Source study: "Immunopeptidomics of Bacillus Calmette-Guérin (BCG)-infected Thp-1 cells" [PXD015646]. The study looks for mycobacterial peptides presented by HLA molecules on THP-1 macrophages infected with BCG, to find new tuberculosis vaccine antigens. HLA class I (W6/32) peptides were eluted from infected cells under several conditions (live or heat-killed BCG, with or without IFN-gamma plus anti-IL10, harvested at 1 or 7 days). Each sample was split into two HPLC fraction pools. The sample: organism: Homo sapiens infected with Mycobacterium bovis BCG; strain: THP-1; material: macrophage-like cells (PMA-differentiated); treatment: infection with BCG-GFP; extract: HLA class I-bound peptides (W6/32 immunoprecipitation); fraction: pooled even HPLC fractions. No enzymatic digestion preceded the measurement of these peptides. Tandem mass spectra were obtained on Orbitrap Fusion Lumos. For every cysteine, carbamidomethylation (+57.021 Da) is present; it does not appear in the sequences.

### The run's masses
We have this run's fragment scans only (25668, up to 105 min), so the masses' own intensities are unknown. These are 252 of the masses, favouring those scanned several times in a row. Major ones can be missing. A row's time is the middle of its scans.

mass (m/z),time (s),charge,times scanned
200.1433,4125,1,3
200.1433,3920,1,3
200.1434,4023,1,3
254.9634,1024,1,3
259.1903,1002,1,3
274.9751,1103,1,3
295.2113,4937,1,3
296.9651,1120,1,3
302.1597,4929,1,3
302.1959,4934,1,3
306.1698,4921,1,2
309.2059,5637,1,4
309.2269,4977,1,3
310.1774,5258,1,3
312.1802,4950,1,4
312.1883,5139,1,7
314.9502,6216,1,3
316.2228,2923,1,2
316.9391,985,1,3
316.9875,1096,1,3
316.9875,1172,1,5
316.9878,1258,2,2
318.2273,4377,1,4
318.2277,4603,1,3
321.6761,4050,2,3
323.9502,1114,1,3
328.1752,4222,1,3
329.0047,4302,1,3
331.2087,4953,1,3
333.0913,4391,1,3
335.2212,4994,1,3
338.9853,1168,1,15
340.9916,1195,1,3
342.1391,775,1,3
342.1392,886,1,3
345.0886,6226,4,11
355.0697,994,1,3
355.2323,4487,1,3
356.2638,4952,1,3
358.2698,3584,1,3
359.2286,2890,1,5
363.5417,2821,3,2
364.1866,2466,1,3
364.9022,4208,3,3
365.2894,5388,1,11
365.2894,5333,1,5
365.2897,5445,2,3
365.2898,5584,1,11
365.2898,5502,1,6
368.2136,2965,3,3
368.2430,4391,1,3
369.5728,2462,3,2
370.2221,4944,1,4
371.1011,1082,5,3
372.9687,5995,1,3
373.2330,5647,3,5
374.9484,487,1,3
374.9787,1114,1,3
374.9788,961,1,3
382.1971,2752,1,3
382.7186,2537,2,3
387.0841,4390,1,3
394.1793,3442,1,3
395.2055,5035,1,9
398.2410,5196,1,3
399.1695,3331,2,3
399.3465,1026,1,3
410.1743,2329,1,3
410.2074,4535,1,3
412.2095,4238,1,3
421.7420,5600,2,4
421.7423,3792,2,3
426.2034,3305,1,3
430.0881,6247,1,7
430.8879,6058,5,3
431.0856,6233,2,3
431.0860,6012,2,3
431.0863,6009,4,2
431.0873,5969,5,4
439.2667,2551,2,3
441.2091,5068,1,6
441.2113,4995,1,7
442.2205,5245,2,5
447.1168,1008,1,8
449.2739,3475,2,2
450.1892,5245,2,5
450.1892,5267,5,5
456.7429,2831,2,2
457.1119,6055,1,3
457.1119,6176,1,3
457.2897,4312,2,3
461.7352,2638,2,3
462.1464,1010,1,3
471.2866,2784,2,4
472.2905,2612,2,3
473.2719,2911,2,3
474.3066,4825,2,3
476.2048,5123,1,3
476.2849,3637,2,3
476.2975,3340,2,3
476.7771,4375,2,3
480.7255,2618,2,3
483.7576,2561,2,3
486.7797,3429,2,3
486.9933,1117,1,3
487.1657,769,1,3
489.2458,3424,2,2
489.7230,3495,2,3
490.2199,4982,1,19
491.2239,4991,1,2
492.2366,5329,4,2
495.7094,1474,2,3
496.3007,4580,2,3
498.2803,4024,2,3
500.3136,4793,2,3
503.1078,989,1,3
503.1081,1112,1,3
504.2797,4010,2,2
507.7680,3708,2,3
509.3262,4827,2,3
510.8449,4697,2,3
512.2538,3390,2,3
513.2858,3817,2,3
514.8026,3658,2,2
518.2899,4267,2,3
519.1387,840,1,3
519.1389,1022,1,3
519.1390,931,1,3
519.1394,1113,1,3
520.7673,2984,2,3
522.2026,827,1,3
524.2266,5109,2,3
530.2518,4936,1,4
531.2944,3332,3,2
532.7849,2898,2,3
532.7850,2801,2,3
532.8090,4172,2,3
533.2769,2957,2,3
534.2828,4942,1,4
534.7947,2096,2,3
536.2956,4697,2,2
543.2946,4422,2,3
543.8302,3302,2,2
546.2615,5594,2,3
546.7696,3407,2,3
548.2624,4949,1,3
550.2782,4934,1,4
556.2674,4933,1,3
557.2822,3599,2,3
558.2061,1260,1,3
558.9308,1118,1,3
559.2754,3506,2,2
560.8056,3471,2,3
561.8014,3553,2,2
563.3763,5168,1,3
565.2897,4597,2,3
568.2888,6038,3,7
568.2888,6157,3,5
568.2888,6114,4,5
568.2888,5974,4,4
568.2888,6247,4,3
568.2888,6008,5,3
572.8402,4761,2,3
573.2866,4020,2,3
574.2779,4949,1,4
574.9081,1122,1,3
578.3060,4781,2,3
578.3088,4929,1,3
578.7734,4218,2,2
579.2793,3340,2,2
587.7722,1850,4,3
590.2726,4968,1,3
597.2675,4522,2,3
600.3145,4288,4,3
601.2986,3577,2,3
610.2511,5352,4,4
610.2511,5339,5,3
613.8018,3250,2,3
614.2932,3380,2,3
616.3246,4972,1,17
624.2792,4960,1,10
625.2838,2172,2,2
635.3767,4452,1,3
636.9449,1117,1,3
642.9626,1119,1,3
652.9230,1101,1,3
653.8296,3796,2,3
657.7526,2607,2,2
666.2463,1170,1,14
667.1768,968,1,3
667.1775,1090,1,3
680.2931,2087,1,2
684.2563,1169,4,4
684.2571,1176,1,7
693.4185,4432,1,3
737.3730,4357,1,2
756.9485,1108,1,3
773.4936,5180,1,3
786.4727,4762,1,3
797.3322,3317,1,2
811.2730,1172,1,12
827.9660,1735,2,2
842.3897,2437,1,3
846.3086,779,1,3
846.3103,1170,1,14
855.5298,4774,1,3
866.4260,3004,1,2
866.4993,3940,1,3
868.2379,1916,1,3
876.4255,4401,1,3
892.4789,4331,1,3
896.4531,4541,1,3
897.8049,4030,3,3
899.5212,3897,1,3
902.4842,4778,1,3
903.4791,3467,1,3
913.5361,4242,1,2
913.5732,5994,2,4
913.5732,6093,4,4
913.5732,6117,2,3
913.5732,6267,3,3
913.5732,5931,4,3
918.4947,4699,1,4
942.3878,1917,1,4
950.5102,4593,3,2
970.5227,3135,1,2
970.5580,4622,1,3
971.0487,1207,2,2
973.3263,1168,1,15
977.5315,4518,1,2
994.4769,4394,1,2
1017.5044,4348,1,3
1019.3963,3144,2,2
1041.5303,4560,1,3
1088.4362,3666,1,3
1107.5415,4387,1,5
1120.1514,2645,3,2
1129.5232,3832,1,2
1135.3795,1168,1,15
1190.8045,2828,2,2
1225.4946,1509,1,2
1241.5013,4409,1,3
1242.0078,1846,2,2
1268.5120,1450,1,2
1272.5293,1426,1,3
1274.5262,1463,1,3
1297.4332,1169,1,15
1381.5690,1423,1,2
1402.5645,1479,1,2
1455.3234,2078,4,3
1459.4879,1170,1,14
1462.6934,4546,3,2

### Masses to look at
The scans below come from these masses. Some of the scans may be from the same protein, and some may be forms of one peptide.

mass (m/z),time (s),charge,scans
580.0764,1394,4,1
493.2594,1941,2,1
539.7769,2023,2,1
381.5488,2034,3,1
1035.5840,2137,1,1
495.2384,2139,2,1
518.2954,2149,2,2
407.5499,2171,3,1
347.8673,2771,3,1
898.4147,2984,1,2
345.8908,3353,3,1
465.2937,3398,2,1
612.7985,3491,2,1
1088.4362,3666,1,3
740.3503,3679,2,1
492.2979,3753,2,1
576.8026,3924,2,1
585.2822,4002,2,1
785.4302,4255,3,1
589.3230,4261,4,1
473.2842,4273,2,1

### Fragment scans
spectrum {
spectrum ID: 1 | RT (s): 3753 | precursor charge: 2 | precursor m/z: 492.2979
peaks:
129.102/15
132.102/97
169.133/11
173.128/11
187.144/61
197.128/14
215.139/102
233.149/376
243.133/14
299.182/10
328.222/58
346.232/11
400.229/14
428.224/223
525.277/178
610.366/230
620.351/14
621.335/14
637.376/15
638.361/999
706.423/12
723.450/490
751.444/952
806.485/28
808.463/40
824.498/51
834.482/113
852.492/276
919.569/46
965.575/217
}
Suggested sequence: RAAEPLLTL - firm, 99%
Fragment matches: b6+ = 638.36, b7+ = 751.44, a7+ = 723.45, y2+ = 233.15, b8+ = 852.49, a6+ = 610.37, b4+ = 428.22, b5+ = 525.28, b8-H2O+ = 834.48, y2-H2O+ = 215.14, y1+ = 132.10, y3-H2O+ = 328.22, a8+ = 824.50, b6-NH3+ = 621.34, a4+ = 400.23, b6-H2O+ = 620.35, y3+ = 346.23, b3+ = 299.18

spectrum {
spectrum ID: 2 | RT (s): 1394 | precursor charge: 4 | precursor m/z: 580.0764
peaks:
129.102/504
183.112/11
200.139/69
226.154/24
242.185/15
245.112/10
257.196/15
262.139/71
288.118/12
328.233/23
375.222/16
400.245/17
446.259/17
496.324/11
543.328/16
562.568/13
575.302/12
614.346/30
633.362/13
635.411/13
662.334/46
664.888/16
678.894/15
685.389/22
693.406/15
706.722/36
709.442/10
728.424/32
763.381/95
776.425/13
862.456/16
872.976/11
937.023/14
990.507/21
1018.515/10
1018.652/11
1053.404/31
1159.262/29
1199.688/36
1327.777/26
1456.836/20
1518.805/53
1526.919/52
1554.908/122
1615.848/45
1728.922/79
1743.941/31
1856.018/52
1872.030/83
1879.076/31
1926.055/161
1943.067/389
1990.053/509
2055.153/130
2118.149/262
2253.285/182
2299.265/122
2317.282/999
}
Suggested sequence: AKKPVM[Oxidation]KGAKSGKGAVTSEALKD - firm, 98%
Fragment matches: prec+ = 2317.28, y20+ = 1990.05, b20+ = 1943.07, y21+ = 2118.15, b20-NH3+ = 1926.06, b16+ = 1554.91, y7+ = 763.38, b19+ = 1872.03, y2+ = 262.14, b2+ = 200.14, y16+ = 1518.81, a16+ = 1526.92, y6+ = 662.33, y21+++ = 706.72, b12+ = 1199.69, b15++ = 728.42, b20-CH4SO+ = 1879.08, b13+ = 1327.78, internal KP = 226.15, b3+ = 328.23, y10+ = 990.51, b7++ = 400.25, y4+ = 446.26, y3+ = 375.22, y8+ = 862.46, internal KK = 257.20, internal LK = 242.19, y5+ = 575.30, internal SEA = 288.12, b2-NH3+ = 183.11, y2-NH3+ = 245.11

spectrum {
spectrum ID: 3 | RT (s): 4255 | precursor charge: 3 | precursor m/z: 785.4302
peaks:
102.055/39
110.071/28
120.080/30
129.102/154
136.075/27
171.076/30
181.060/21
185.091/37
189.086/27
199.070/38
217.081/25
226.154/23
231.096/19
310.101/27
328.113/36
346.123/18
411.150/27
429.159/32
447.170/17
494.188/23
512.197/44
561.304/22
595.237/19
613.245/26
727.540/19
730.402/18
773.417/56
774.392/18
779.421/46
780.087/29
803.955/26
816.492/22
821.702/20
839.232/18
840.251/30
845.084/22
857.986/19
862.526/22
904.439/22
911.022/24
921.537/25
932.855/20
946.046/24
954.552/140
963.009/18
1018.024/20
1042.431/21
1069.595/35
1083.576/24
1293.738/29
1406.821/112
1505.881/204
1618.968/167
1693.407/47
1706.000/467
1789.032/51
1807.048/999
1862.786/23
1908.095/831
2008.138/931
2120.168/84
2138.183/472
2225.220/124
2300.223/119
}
Suggested sequence: ESETTTSLVLERSLNRVHLLG - firm, 99%
Fragment matches: y16+ = 1807.05, y17+ = 1908.10, y19+ = 2138.18, y15+ = 1706.00, y13+ = 1505.88, y14+ = 1618.97, y17++ = 954.55, y20+ = 2225.22, y12+ = 1406.82, y19-H2O+ = 2120.17, y16-H2O+ = 1789.03, prec-H2O+++ = 779.42, a1+ = 102.06, b2-H2O+ = 199.07, b3-H2O+ = 328.11, y19++ = 1069.60, b4-H2O+ = 429.16, y11+ = 1293.74, Imm-H = 110.07, a2+ = 189.09, b2+ = 217.08, b19++ = 1083.58, y17-NH3++ = 946.05, b18-H2O++ = 1018.02, internal ET = 231.10, b3+ = 346.12, b4+ = 447.17

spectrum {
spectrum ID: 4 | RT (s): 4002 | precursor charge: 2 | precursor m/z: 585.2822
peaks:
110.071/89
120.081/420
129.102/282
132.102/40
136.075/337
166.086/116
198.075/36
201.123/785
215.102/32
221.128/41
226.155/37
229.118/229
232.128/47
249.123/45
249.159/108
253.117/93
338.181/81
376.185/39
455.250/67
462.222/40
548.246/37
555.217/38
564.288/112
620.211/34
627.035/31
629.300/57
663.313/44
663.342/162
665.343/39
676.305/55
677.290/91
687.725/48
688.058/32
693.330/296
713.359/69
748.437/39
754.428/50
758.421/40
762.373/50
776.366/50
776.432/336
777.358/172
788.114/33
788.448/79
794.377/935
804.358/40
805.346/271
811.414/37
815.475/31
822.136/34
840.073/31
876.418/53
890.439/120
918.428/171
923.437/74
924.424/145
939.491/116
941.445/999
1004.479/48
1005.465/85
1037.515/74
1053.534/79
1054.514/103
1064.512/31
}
Suggested sequence: DLFTERNQF - firm, 99%
Fragment matches: y7+ = 941.45, y6+ = 794.38, a2+ = 201.12, Imm-F = 120.08, y5+ = 693.33, b2+ = 229.12, y6-NH3+ = 777.36, y7-NH3+ = 924.42, y1+ = 166.09, y4+ = 564.29, y7-H2O+ = 923.44, y5-NH3+ = 676.31, b7+ = 876.42, y6-H2O+ = 776.37, b6+ = 762.37, b8+ = 1004.48, internal FT = 249.12, internal FT-CO = 221.13, y7-H2O++ = 462.22, b3+ = 376.19

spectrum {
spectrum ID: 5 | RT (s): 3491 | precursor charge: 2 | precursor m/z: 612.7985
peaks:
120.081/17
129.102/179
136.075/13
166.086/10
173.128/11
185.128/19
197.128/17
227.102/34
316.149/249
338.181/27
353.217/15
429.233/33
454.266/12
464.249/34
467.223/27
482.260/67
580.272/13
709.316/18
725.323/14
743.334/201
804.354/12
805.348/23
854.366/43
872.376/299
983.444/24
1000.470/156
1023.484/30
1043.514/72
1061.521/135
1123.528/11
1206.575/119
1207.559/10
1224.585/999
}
Suggested sequence: [Gln->pyro-Glu]-QLKEEFERY - firm, 99%
Fragment matches: prec+ = 1224.59, y6+ = 872.38, y5+ = 743.33, y7+ = 1000.47, b8+ = 1043.51, b4+ = 482.26, y6-H2O+ = 854.37, b4-H2O+ = 464.25, y2+ = 338.18, y3+ = 467.22, y7-NH3+ = 983.44, a2+ = 197.13, Imm-F = 120.08, b3+ = 353.22, y5-H2O+ = 725.32, Imm-Y = 136.08, a4+ = 454.27

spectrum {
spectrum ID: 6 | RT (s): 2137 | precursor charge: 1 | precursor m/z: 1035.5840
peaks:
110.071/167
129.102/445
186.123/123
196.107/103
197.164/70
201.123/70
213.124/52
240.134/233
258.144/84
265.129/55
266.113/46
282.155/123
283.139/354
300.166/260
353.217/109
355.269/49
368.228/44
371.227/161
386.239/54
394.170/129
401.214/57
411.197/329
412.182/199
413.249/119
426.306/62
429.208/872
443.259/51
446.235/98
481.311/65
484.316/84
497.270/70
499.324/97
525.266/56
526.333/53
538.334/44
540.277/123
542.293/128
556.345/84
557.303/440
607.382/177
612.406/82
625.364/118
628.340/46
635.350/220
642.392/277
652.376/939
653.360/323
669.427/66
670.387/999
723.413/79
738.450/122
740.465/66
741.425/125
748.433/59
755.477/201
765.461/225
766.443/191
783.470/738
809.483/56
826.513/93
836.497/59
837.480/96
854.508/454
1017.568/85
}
Suggested sequence: NGKEKLIAY - firm, 99%
Fragment matches: b6+ = 670.39, b6-H2O+ = 652.38, b4+ = 429.21, b7+ = 783.47, b8+ = 854.51, b5+ = 557.30, b4-H2O+ = 411.20, b6-NH3+ = 653.36, a6+ = 642.39, b3+ = 300.17, internal KE-H2O = 240.13, b7-H2O+ = 765.46, a7+ = 755.48, b4-NH3+ = 412.18, b7-NH3+ = 766.44, y5+ = 607.38, internal EKL = 371.23, b5-NH3+ = 540.28, internal GK = 186.12, internal EKL-H2O = 353.22, internal KEKL = 499.32, b8-NH3+ = 837.48, a8+ = 826.51, prec-H2O+ = 1017.57, internal KE = 258.14, internal KLIA = 426.31, b8-H2O+ = 836.50, a4+ = 401.21, internal KEK = 386.24, internal GKEK = 443.26, internal KLI = 355.27, internal KEK-H2O = 368.23

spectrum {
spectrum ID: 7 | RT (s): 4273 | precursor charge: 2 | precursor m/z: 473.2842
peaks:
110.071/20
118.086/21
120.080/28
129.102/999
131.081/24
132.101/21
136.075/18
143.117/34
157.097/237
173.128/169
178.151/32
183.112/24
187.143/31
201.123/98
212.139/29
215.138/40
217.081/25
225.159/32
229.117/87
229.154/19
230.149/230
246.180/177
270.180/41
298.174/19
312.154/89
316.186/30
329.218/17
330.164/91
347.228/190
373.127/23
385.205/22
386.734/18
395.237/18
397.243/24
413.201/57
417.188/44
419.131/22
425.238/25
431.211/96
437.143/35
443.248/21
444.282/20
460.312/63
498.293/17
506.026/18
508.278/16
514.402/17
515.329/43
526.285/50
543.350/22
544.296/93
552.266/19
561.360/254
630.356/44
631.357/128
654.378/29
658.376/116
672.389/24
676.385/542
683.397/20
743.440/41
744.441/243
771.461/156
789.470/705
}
Suggested sequence: GVLDTLTKV - firm, 99%
Fragment matches: a2+ = 129.10, y7+ = 789.47, y6+ = 676.39, y5+ = 561.36, b2+ = 157.10, internal TK = 230.15, y3+ = 347.23, y2+ = 246.18, y7-H2O+ = 771.46, y6-H2O+ = 658.38, internal LD-CO = 201.12, internal DTLT = 431.21, internal LDT = 330.16, internal LDT-H2O = 312.15, internal LD = 229.12, y4+ = 460.31, b3+ = 270.18, internal TL = 215.14, internal TL-CO = 187.14, internal TLT = 316.19, internal TK-H2O = 212.14, internal DT = 217.08, b4+ = 385.21, y5-H2O+ = 543.35, internal LDTL = 443.25, y1+ = 118.09, internal TLTK = 444.28, y2-NH3+ = 229.15, internal TLT-H2O = 298.17, y7++ = 395.24, y3-H2O+ = 329.22

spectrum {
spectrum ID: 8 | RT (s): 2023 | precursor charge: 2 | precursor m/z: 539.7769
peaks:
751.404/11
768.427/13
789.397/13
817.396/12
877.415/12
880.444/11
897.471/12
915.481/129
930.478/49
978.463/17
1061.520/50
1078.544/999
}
Suggested sequence: MPRNLREY - good, 90%
Fragment matches: prec+ = 1078.54, y7-NH3+ = 930.48, b6+ = 768.43, b7+ = 897.47, b6-NH3+ = 751.40, b7-NH3+ = 880.44

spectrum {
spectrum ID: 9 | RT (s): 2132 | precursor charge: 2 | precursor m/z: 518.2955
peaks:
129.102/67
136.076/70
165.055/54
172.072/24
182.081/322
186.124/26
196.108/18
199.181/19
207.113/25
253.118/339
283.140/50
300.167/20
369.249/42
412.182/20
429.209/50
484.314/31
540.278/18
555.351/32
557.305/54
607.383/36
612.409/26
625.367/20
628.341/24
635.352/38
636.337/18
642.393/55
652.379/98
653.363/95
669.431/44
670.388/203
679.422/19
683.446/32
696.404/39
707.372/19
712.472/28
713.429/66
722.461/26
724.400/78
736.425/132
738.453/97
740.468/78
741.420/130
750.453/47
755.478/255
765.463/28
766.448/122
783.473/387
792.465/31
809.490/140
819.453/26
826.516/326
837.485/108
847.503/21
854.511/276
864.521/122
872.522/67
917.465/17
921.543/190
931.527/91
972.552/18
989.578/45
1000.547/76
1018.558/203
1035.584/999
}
Same neutral mass as scan 6, in a different charge state and at about the same time. Shared peaks include that scan's b3+, b4+, b5+, b6+, b7+, b8+ and y5+.
Suggested sequence: NGKEKLIAY - firm, 99%
Fragment matches: prec+ = 1035.58, b7+ = 783.47, y2+ = 253.12, a8+ = 826.52, y1+ = 182.08, b8+ = 854.51, a7+ = 755.48, b6+ = 670.39, y8+ = 921.54, y6+ = 736.43, b7-NH3+ = 766.45, y7+ = 864.52, b8-NH3+ = 837.49, b6-H2O+ = 652.38, b6-NH3+ = 653.36, Imm-Y = 136.08, a6+ = 642.39, b5+ = 557.31, b3-NH3+ = 283.14, b4+ = 429.21, y5+ = 607.38, internal EKLI = 484.31, b7-H2O+ = 765.46, internal GK = 186.12, b2+ = 172.07, b3+ = 300.17, b4-NH3+ = 412.18, b5-NH3+ = 540.28

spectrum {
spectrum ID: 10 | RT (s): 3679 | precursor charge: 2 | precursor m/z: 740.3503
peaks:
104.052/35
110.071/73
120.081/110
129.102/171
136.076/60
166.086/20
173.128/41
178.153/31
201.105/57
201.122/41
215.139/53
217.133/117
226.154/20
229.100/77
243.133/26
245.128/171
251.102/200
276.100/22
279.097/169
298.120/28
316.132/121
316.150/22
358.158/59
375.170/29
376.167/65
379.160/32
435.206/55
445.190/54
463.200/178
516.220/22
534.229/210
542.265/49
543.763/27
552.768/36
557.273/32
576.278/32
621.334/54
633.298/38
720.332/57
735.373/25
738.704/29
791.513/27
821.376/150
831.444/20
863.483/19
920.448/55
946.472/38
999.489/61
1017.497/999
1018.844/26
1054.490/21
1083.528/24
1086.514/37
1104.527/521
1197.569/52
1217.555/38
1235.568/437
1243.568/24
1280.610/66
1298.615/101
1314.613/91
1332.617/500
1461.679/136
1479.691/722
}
Suggested sequence: FPMSPVTSVHGGTY - firm, 99%
Fragment matches: y10+ = 1017.50, prec+ = 1479.69, y11+ = 1104.53, y13+ = 1332.62, y12+ = 1235.57, y5+ = 534.23, b4+ = 463.20, b2+ = 245.13, y8+ = 821.38, internal PMS = 316.13, a2+ = 217.13, Imm-F = 120.08, b13+ = 1298.62, y13-H2O+ = 1314.61, internal PM = 229.10, Imm-H = 110.07, b13-H2O+ = 1280.61, b3+ = 376.17, y10-H2O+ = 999.49, Imm-Y = 136.08, b3-H2O+ = 358.16, y7+ = 720.33, internal PM-CO = 201.11, a4+ = 435.21, y9+ = 920.45, internal PVTSVH = 621.33, b4-H2O+ = 445.19, b12+ = 1197.57, b10++ = 542.27, internal VT-CO = 173.13, internal VT = 201.12, y12-H2O+ = 1217.56, y6+ = 633.30, b9+ = 946.47, y11-H2O+ = 1086.51, y11++ = 552.77, Imm-M = 104.05, y4-H2O+ = 379.16, internal PMS-H2O = 298.12, y11-H2O++ = 543.76, b10+ = 1083.53, y5-H2O+ = 516.22

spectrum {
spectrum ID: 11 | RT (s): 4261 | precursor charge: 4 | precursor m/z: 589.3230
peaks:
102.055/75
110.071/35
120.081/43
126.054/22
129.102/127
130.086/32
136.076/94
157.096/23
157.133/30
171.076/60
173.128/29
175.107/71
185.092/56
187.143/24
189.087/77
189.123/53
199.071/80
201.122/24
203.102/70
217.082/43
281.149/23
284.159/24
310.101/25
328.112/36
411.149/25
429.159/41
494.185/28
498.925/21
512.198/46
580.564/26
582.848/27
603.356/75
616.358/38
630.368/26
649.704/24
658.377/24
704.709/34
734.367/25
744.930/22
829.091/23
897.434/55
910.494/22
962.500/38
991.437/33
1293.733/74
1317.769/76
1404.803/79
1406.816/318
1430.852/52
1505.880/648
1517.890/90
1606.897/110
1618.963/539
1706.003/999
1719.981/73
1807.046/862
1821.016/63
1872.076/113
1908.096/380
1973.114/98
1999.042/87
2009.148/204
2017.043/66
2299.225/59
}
The same neutral mass as scan 3, at another charge and at about the same time. Shared peaks include that scan's b2+, y11+, y12+, y13+, y14+, y15+, y16+ and y17+.
Suggested sequence: ESETTTSLVLERSLNRVHLLG - firm, 99%
Fragment matches: y15+ = 1706.00, y16+ = 1807.05, y13+ = 1505.88, y14+ = 1618.96, y17+ = 1908.10, y12+ = 1406.82, y18+ = 2009.15, b2-H2O+ = 199.07, a2+ = 189.09, a1+ = 102.06, y11+ = 1293.73, internal TT-CO = 175.11, internal TT = 203.10, internal TT-H2O = 185.09, y2+ = 189.12, b2+ = 217.08, b4-H2O+ = 429.16, b3-H2O+ = 328.11, Imm-H = 110.07, internal SL-CO = 173.13, y10++ = 582.85, internal SL = 201.12, y13-NH3++ = 744.93

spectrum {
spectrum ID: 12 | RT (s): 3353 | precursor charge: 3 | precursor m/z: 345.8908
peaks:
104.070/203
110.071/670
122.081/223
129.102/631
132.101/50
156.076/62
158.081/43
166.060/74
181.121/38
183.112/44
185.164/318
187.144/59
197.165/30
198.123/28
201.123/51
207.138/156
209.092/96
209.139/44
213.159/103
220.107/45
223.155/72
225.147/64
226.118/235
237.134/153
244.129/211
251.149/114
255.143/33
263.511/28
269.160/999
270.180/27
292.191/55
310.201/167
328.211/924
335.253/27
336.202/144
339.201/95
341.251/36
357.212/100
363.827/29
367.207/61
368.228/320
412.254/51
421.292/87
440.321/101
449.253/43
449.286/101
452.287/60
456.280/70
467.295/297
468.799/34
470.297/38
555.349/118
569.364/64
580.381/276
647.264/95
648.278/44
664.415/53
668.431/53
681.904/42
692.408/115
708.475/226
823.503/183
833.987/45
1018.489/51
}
Suggested sequence: VIDKLVVHL - firm, 99%
Fragment matches: y2+ = 269.16, Imm-H = 110.07, y3+ = 368.23, a2+ = 185.16, y4+ = 467.30, y5+ = 580.38, y6+ = 708.48, internal DK = 244.13, y7+ = 823.50, internal VH = 237.13, internal VVH = 336.20, y2-H2O+ = 251.15, b2+ = 213.16, y4-H2O+ = 449.29, internal KLVV = 440.32, internal IDK = 357.21, b4+ = 456.28, b5+ = 569.36, b6+ = 668.43, y7++ = 412.25, y1+ = 132.10, internal VH-CO = 209.14, internal IDKL = 470.30, internal KLV = 341.25, y8++ = 468.80

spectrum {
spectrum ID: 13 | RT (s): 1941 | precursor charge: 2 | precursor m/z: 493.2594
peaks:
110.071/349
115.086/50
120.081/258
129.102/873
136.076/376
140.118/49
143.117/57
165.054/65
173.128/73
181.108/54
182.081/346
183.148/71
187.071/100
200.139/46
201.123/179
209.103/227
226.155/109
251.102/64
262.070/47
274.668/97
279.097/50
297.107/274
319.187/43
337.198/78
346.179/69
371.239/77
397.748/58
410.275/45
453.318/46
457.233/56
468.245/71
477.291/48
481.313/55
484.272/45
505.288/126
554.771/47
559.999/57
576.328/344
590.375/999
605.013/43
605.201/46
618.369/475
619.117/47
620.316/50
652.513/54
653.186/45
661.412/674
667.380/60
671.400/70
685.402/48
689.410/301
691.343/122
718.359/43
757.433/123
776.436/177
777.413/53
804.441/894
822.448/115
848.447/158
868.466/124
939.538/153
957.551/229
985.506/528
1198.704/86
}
Suggested sequence: HAKPAIADY - firm, 99%
Fragment matches: a6+ = 590.38, b8+ = 804.44, a7+ = 661.41, prec+ = 985.51, b6+ = 618.37, Imm-Y = 136.08, Imm-H = 110.07, y1+ = 182.08, b7+ = 689.41, y2+ = 297.11, b2+ = 209.10, a8+ = 776.44, y8+ = 848.45, b5+ = 505.29, b3+ = 337.20, internal PAIAD = 468.25, b7-H2O+ = 671.40, a2+ = 181.11, y7+ = 777.41, y2-H2O+ = 279.10, a5+ = 477.29, internal KPAI = 410.28, b3-H2O+ = 319.19

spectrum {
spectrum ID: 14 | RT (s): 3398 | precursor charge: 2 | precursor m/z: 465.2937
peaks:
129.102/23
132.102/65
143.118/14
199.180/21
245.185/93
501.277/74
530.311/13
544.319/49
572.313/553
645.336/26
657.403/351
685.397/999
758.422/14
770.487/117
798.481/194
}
Suggested sequence: RATTAALLL - good, 90%
Fragment matches: b7+ = 685.40, b6+ = 572.31, a7+ = 657.40, b8+ = 798.48, a8+ = 770.49, y2+ = 245.19, b5+ = 501.28, y1+ = 132.10, a6+ = 544.32

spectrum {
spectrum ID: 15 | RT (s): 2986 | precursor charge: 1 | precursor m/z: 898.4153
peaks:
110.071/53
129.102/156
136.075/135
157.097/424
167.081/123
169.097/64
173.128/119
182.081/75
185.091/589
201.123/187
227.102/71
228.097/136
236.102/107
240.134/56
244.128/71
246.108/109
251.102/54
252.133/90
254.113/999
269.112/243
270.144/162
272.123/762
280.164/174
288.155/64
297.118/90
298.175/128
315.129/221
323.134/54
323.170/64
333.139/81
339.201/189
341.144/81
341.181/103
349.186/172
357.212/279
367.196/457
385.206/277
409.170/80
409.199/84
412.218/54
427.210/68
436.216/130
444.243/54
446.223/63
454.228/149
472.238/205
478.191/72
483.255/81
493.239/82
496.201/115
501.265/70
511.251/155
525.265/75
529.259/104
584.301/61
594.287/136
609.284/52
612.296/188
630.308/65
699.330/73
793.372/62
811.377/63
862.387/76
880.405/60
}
Suggested sequence: SPSLSGTSY - firm, 99%
Fragment matches: b3+ = 272.12, b2+ = 185.09, b4-H2O+ = 367.20, a2+ = 157.10, a4+ = 357.21, b4+ = 385.21, y2+ = 269.11, b5+ = 472.24, b7-H2O+ = 612.30, internal SL = 201.12, internal PSL-H2O = 280.16, internal SLS-H2O = 270.14, b6-H2O+ = 511.25, b5-H2O+ = 454.23, internal SGT-H2O = 228.10, Imm-Y = 136.08, internal PSL = 298.18, internal SL-CO = 173.13, y5-H2O+ = 496.20, internal SGT = 246.11, b6+ = 529.26, internal SGTS = 333.14, y4-H2O+ = 409.17, y1+ = 182.08, b8-H2O+ = 699.33, a3+ = 244.13, a6+ = 501.27, b7+ = 630.31, internal SLS = 288.16, y8+ = 811.38, y8-H2O+ = 793.37, prec-H2O+ = 880.41, y2-H2O+ = 251.10, a5+ = 444.24, y6-H2O+ = 609.28

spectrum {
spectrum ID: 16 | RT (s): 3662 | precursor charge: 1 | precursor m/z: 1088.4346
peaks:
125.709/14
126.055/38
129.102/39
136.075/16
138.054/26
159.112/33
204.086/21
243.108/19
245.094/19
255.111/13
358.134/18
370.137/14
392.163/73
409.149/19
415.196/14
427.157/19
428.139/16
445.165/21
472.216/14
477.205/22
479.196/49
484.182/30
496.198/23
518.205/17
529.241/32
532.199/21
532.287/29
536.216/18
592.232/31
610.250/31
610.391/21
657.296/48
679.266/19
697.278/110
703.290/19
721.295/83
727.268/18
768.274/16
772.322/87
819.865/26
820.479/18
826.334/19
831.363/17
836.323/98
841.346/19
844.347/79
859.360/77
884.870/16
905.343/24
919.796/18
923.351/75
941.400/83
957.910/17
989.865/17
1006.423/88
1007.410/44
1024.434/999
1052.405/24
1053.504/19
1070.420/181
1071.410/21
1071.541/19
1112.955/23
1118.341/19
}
Suggested sequence: M[Oxidation]PFSGGQDSF - firm, 99%
Fragment matches: prec-CH4SO+ = 1024.43, prec-H2O+ = 1070.42, y7+ = 697.28, b8+ = 836.32, b8-CH4SO+ = 772.32, b7+ = 721.30, y9+ = 941.40, y8+ = 844.35, b9-CH4SO+ = 859.36, b9+ = 923.35, b3+ = 392.16, b4+ = 479.20, b7-CH4SO+ = 657.30, b6-CH4SO+ = 529.24, y6-H2O+ = 592.23, y6+ = 610.25, b9-H2O+ = 905.34, y4+ = 496.20, prec-NH3+ = 1071.41, b2+ = 245.09, b7-H2O+ = 703.29, internal GGQ = 243.11, y7-H2O+ = 679.27, y8-H2O+ = 826.33, b5+ = 536.22, internal GGQD = 358.13, b5-H2O+ = 518.21, b5-CH4SO+ = 472.22, b4-CH4SO+ = 415.20

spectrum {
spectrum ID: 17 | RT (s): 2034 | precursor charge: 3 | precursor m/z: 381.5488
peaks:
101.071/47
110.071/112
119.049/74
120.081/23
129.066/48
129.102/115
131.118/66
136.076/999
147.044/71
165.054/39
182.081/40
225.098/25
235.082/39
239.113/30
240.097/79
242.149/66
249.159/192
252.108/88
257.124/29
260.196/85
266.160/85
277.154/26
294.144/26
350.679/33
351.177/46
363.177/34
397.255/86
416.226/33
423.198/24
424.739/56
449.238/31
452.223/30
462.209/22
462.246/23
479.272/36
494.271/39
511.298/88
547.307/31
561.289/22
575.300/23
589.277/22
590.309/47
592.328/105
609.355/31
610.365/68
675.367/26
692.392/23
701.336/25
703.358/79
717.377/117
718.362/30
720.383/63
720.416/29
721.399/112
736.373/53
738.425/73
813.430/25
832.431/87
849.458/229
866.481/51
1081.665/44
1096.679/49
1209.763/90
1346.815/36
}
Suggested sequence: YLQQVNHKL - firm, 99%
Fragment matches: Imm-Y = 136.08, y7-NH3+ = 849.46, a2+ = 249.16, Imm-H = 110.07, y6-NH3+ = 721.40, y4+ = 511.30, internal NH = 252.11, y3+ = 397.26, internal HK = 266.16, y2+ = 260.20, y6+ = 738.43, y5+ = 610.37, internal LQ = 242.15, y7+ = 866.48, Imm-Q = 101.07, internal VNH = 351.18, y4-NH3+ = 494.27, internal VNHK = 479.27, internal QQ = 257.12, b2+ = 277.15

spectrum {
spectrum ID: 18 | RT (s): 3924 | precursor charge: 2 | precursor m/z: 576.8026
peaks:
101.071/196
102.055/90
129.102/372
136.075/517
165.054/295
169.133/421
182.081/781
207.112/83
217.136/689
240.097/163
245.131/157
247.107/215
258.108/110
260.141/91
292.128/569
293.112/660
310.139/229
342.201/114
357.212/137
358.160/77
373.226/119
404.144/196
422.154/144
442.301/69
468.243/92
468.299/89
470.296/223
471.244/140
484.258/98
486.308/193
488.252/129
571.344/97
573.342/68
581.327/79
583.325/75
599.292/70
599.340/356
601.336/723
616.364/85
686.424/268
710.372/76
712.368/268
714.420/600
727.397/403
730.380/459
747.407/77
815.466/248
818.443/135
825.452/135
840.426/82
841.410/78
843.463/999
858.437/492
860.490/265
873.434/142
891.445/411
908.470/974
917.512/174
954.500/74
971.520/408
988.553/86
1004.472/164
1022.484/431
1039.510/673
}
Suggested sequence: IMKLDIEQY - firm, 99%
Fragment matches: b7+ = 843.46, y7+ = 908.47, y1+ = 182.08, b5+ = 601.34, a2+ = 217.14, y8+ = 1039.51, y2-NH3+ = 293.11, b6+ = 714.42, y2-H2O+ = 292.13, Imm-Y = 136.08, y8-NH3+ = 1022.48, y7-NH3+ = 891.45, b8+ = 971.52, a6+ = 686.42, a7+ = 815.47, y2+ = 310.14, internal KLDI = 470.30, Imm-Q = 101.07, b4+ = 486.31, internal EQ-H2O = 240.10, b2+ = 245.13, y3-NH3+ = 422.15, internal LDIE = 471.24, internal KLD = 357.21, b7-H2O+ = 825.45, internal MKLD = 488.25, b3+ = 373.23, internal LDI = 342.20, internal EQ = 258.11, internal MK = 260.14, Imm-E = 102.06, b4-H2O+ = 468.30, internal DIE = 358.16, b5-H2O+ = 583.33, b8-NH3+ = 954.50, a5+ = 573.34

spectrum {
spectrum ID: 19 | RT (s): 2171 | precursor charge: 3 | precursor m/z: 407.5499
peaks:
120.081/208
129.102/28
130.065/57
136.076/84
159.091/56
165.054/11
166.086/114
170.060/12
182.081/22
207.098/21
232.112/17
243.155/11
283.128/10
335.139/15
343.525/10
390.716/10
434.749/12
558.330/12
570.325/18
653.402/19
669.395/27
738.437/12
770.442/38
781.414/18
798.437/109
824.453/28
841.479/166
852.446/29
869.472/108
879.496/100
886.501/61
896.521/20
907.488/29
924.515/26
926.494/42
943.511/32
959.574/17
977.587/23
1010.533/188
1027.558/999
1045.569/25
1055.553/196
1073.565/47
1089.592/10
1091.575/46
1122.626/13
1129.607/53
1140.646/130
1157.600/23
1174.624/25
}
Suggested sequence: MPRRKEAWF - firm, 99%
Fragment matches: a8+ = 1027.56, Imm-F = 120.08, b8+ = 1055.55, a7+ = 841.48, y1+ = 166.09, b6+ = 798.44, b7+ = 869.47, Imm-W = 159.09, a6+ = 770.44, b7-NH3+ = 852.45, b5+ = 669.40, b6-NH3+ = 781.41, internal PRRKEA = 738.44, b6-H2O++ = 390.72, y8+ = 1089.59

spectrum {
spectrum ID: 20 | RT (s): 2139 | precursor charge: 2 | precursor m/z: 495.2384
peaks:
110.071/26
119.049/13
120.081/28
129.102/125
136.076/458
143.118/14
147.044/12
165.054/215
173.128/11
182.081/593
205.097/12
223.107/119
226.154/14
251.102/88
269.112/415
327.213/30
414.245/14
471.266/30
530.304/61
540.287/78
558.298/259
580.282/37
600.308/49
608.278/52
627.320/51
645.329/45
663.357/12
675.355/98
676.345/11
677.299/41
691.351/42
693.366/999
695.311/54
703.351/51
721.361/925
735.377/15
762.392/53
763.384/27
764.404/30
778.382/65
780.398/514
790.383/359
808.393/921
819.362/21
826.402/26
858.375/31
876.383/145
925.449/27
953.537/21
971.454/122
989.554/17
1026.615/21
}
Suggested sequence: LGRSGSYSY - firm, 99%
Fragment matches: a7+ = 693.37, b7+ = 721.36, b8+ = 808.39, y1+ = 182.08, a8+ = 780.40, Imm-Y = 136.08, y2+ = 269.11, b8-H2O+ = 790.38, b6+ = 558.30, y8+ = 876.38, y2-H2O+ = 251.10, b6-H2O+ = 540.29, a6+ = 530.30, b7-H2O+ = 703.35, y8-H2O+ = 858.38, b3+ = 327.21, b5+ = 471.27, y7+ = 819.36, a2+ = 143.12, b4+ = 414.25

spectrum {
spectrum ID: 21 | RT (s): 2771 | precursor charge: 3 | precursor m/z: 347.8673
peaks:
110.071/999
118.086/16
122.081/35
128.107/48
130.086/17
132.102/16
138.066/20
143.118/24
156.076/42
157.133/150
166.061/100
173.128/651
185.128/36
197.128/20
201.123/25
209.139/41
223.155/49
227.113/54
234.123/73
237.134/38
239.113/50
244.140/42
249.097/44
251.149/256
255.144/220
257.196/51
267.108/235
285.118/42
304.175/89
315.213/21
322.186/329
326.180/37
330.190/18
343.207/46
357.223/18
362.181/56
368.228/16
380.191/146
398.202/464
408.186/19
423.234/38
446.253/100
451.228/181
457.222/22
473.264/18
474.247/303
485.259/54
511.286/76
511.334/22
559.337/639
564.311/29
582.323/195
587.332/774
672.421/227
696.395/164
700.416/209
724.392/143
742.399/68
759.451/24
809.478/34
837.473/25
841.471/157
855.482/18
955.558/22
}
Suggested sequence: SLSRVMIHV - firm, 98%
Fragment matches: Imm-H = 110.07, a2+ = 173.13, internal SRVM = 474.25, y2+ = 255.14, y7+ = 841.47, internal SRV = 343.21, y2-H2O+ = 237.13, b2+ = 201.12, internal LSR = 357.22, y3+ = 368.23, y1+ = 118.09

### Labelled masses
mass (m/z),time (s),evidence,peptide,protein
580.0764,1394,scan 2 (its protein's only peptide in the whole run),AKKPVM[Oxidation]KGAKSGKGAVTSEALKD,MRPL54 (rests on one peptide)
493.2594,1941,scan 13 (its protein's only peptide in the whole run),HAKPAIADY,GTPBP10 (rests on one peptide)
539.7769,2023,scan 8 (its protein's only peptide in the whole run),MPRNLREY,SQLE (rests on one peptide)
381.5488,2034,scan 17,YLQQVNHKL,SREBF2
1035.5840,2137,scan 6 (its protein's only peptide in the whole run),NGKEKLIAY,MGAT4A (rests on one peptide)
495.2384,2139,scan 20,LGRSGSYSY,PPP1R12A
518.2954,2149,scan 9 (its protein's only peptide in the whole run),NGKEKLIAY,MGAT4A (rests on one peptide)
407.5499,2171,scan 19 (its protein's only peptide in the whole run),MPRRKEAWF,SNTB1 (rests on one peptide)
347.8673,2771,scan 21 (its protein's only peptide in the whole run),SLSRVMIHV,MCL1 (rests on one peptide)
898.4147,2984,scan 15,SPSLSGTSY,IPCEF1 (or a close relative)
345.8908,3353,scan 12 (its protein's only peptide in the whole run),VIDKLVVHL,NOP14 (rests on one peptide)
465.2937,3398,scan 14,RATTAALLL,PLEC
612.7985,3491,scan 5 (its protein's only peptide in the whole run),[Gln->pyro-Glu]-QLKEEFERY,GCC1 (rests on one peptide)
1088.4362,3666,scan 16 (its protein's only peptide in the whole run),M[Oxidation]PFSGGQDSF,CEP350 (rests on one peptide)
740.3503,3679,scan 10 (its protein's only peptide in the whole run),FPMSPVTSVHGGTY,LILRB4 (rests on one peptide)
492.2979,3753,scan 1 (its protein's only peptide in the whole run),RAAEPLLTL,NEMF (rests on one peptide)
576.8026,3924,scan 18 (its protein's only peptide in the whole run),IMKLDIEQY,GPD2 (rests on one peptide)
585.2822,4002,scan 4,DLFTERNQF,HTT
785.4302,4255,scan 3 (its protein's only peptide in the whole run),ESETTTSLVLERSLNRVHLLG,SSBP1 (rests on one peptide)
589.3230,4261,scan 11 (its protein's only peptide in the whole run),ESETTTSLVLERSLNRVHLLG,SSBP1 (rests on one peptide)
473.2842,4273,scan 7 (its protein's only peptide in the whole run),GVLDTLTKV,MYCBP (rests on one peptide)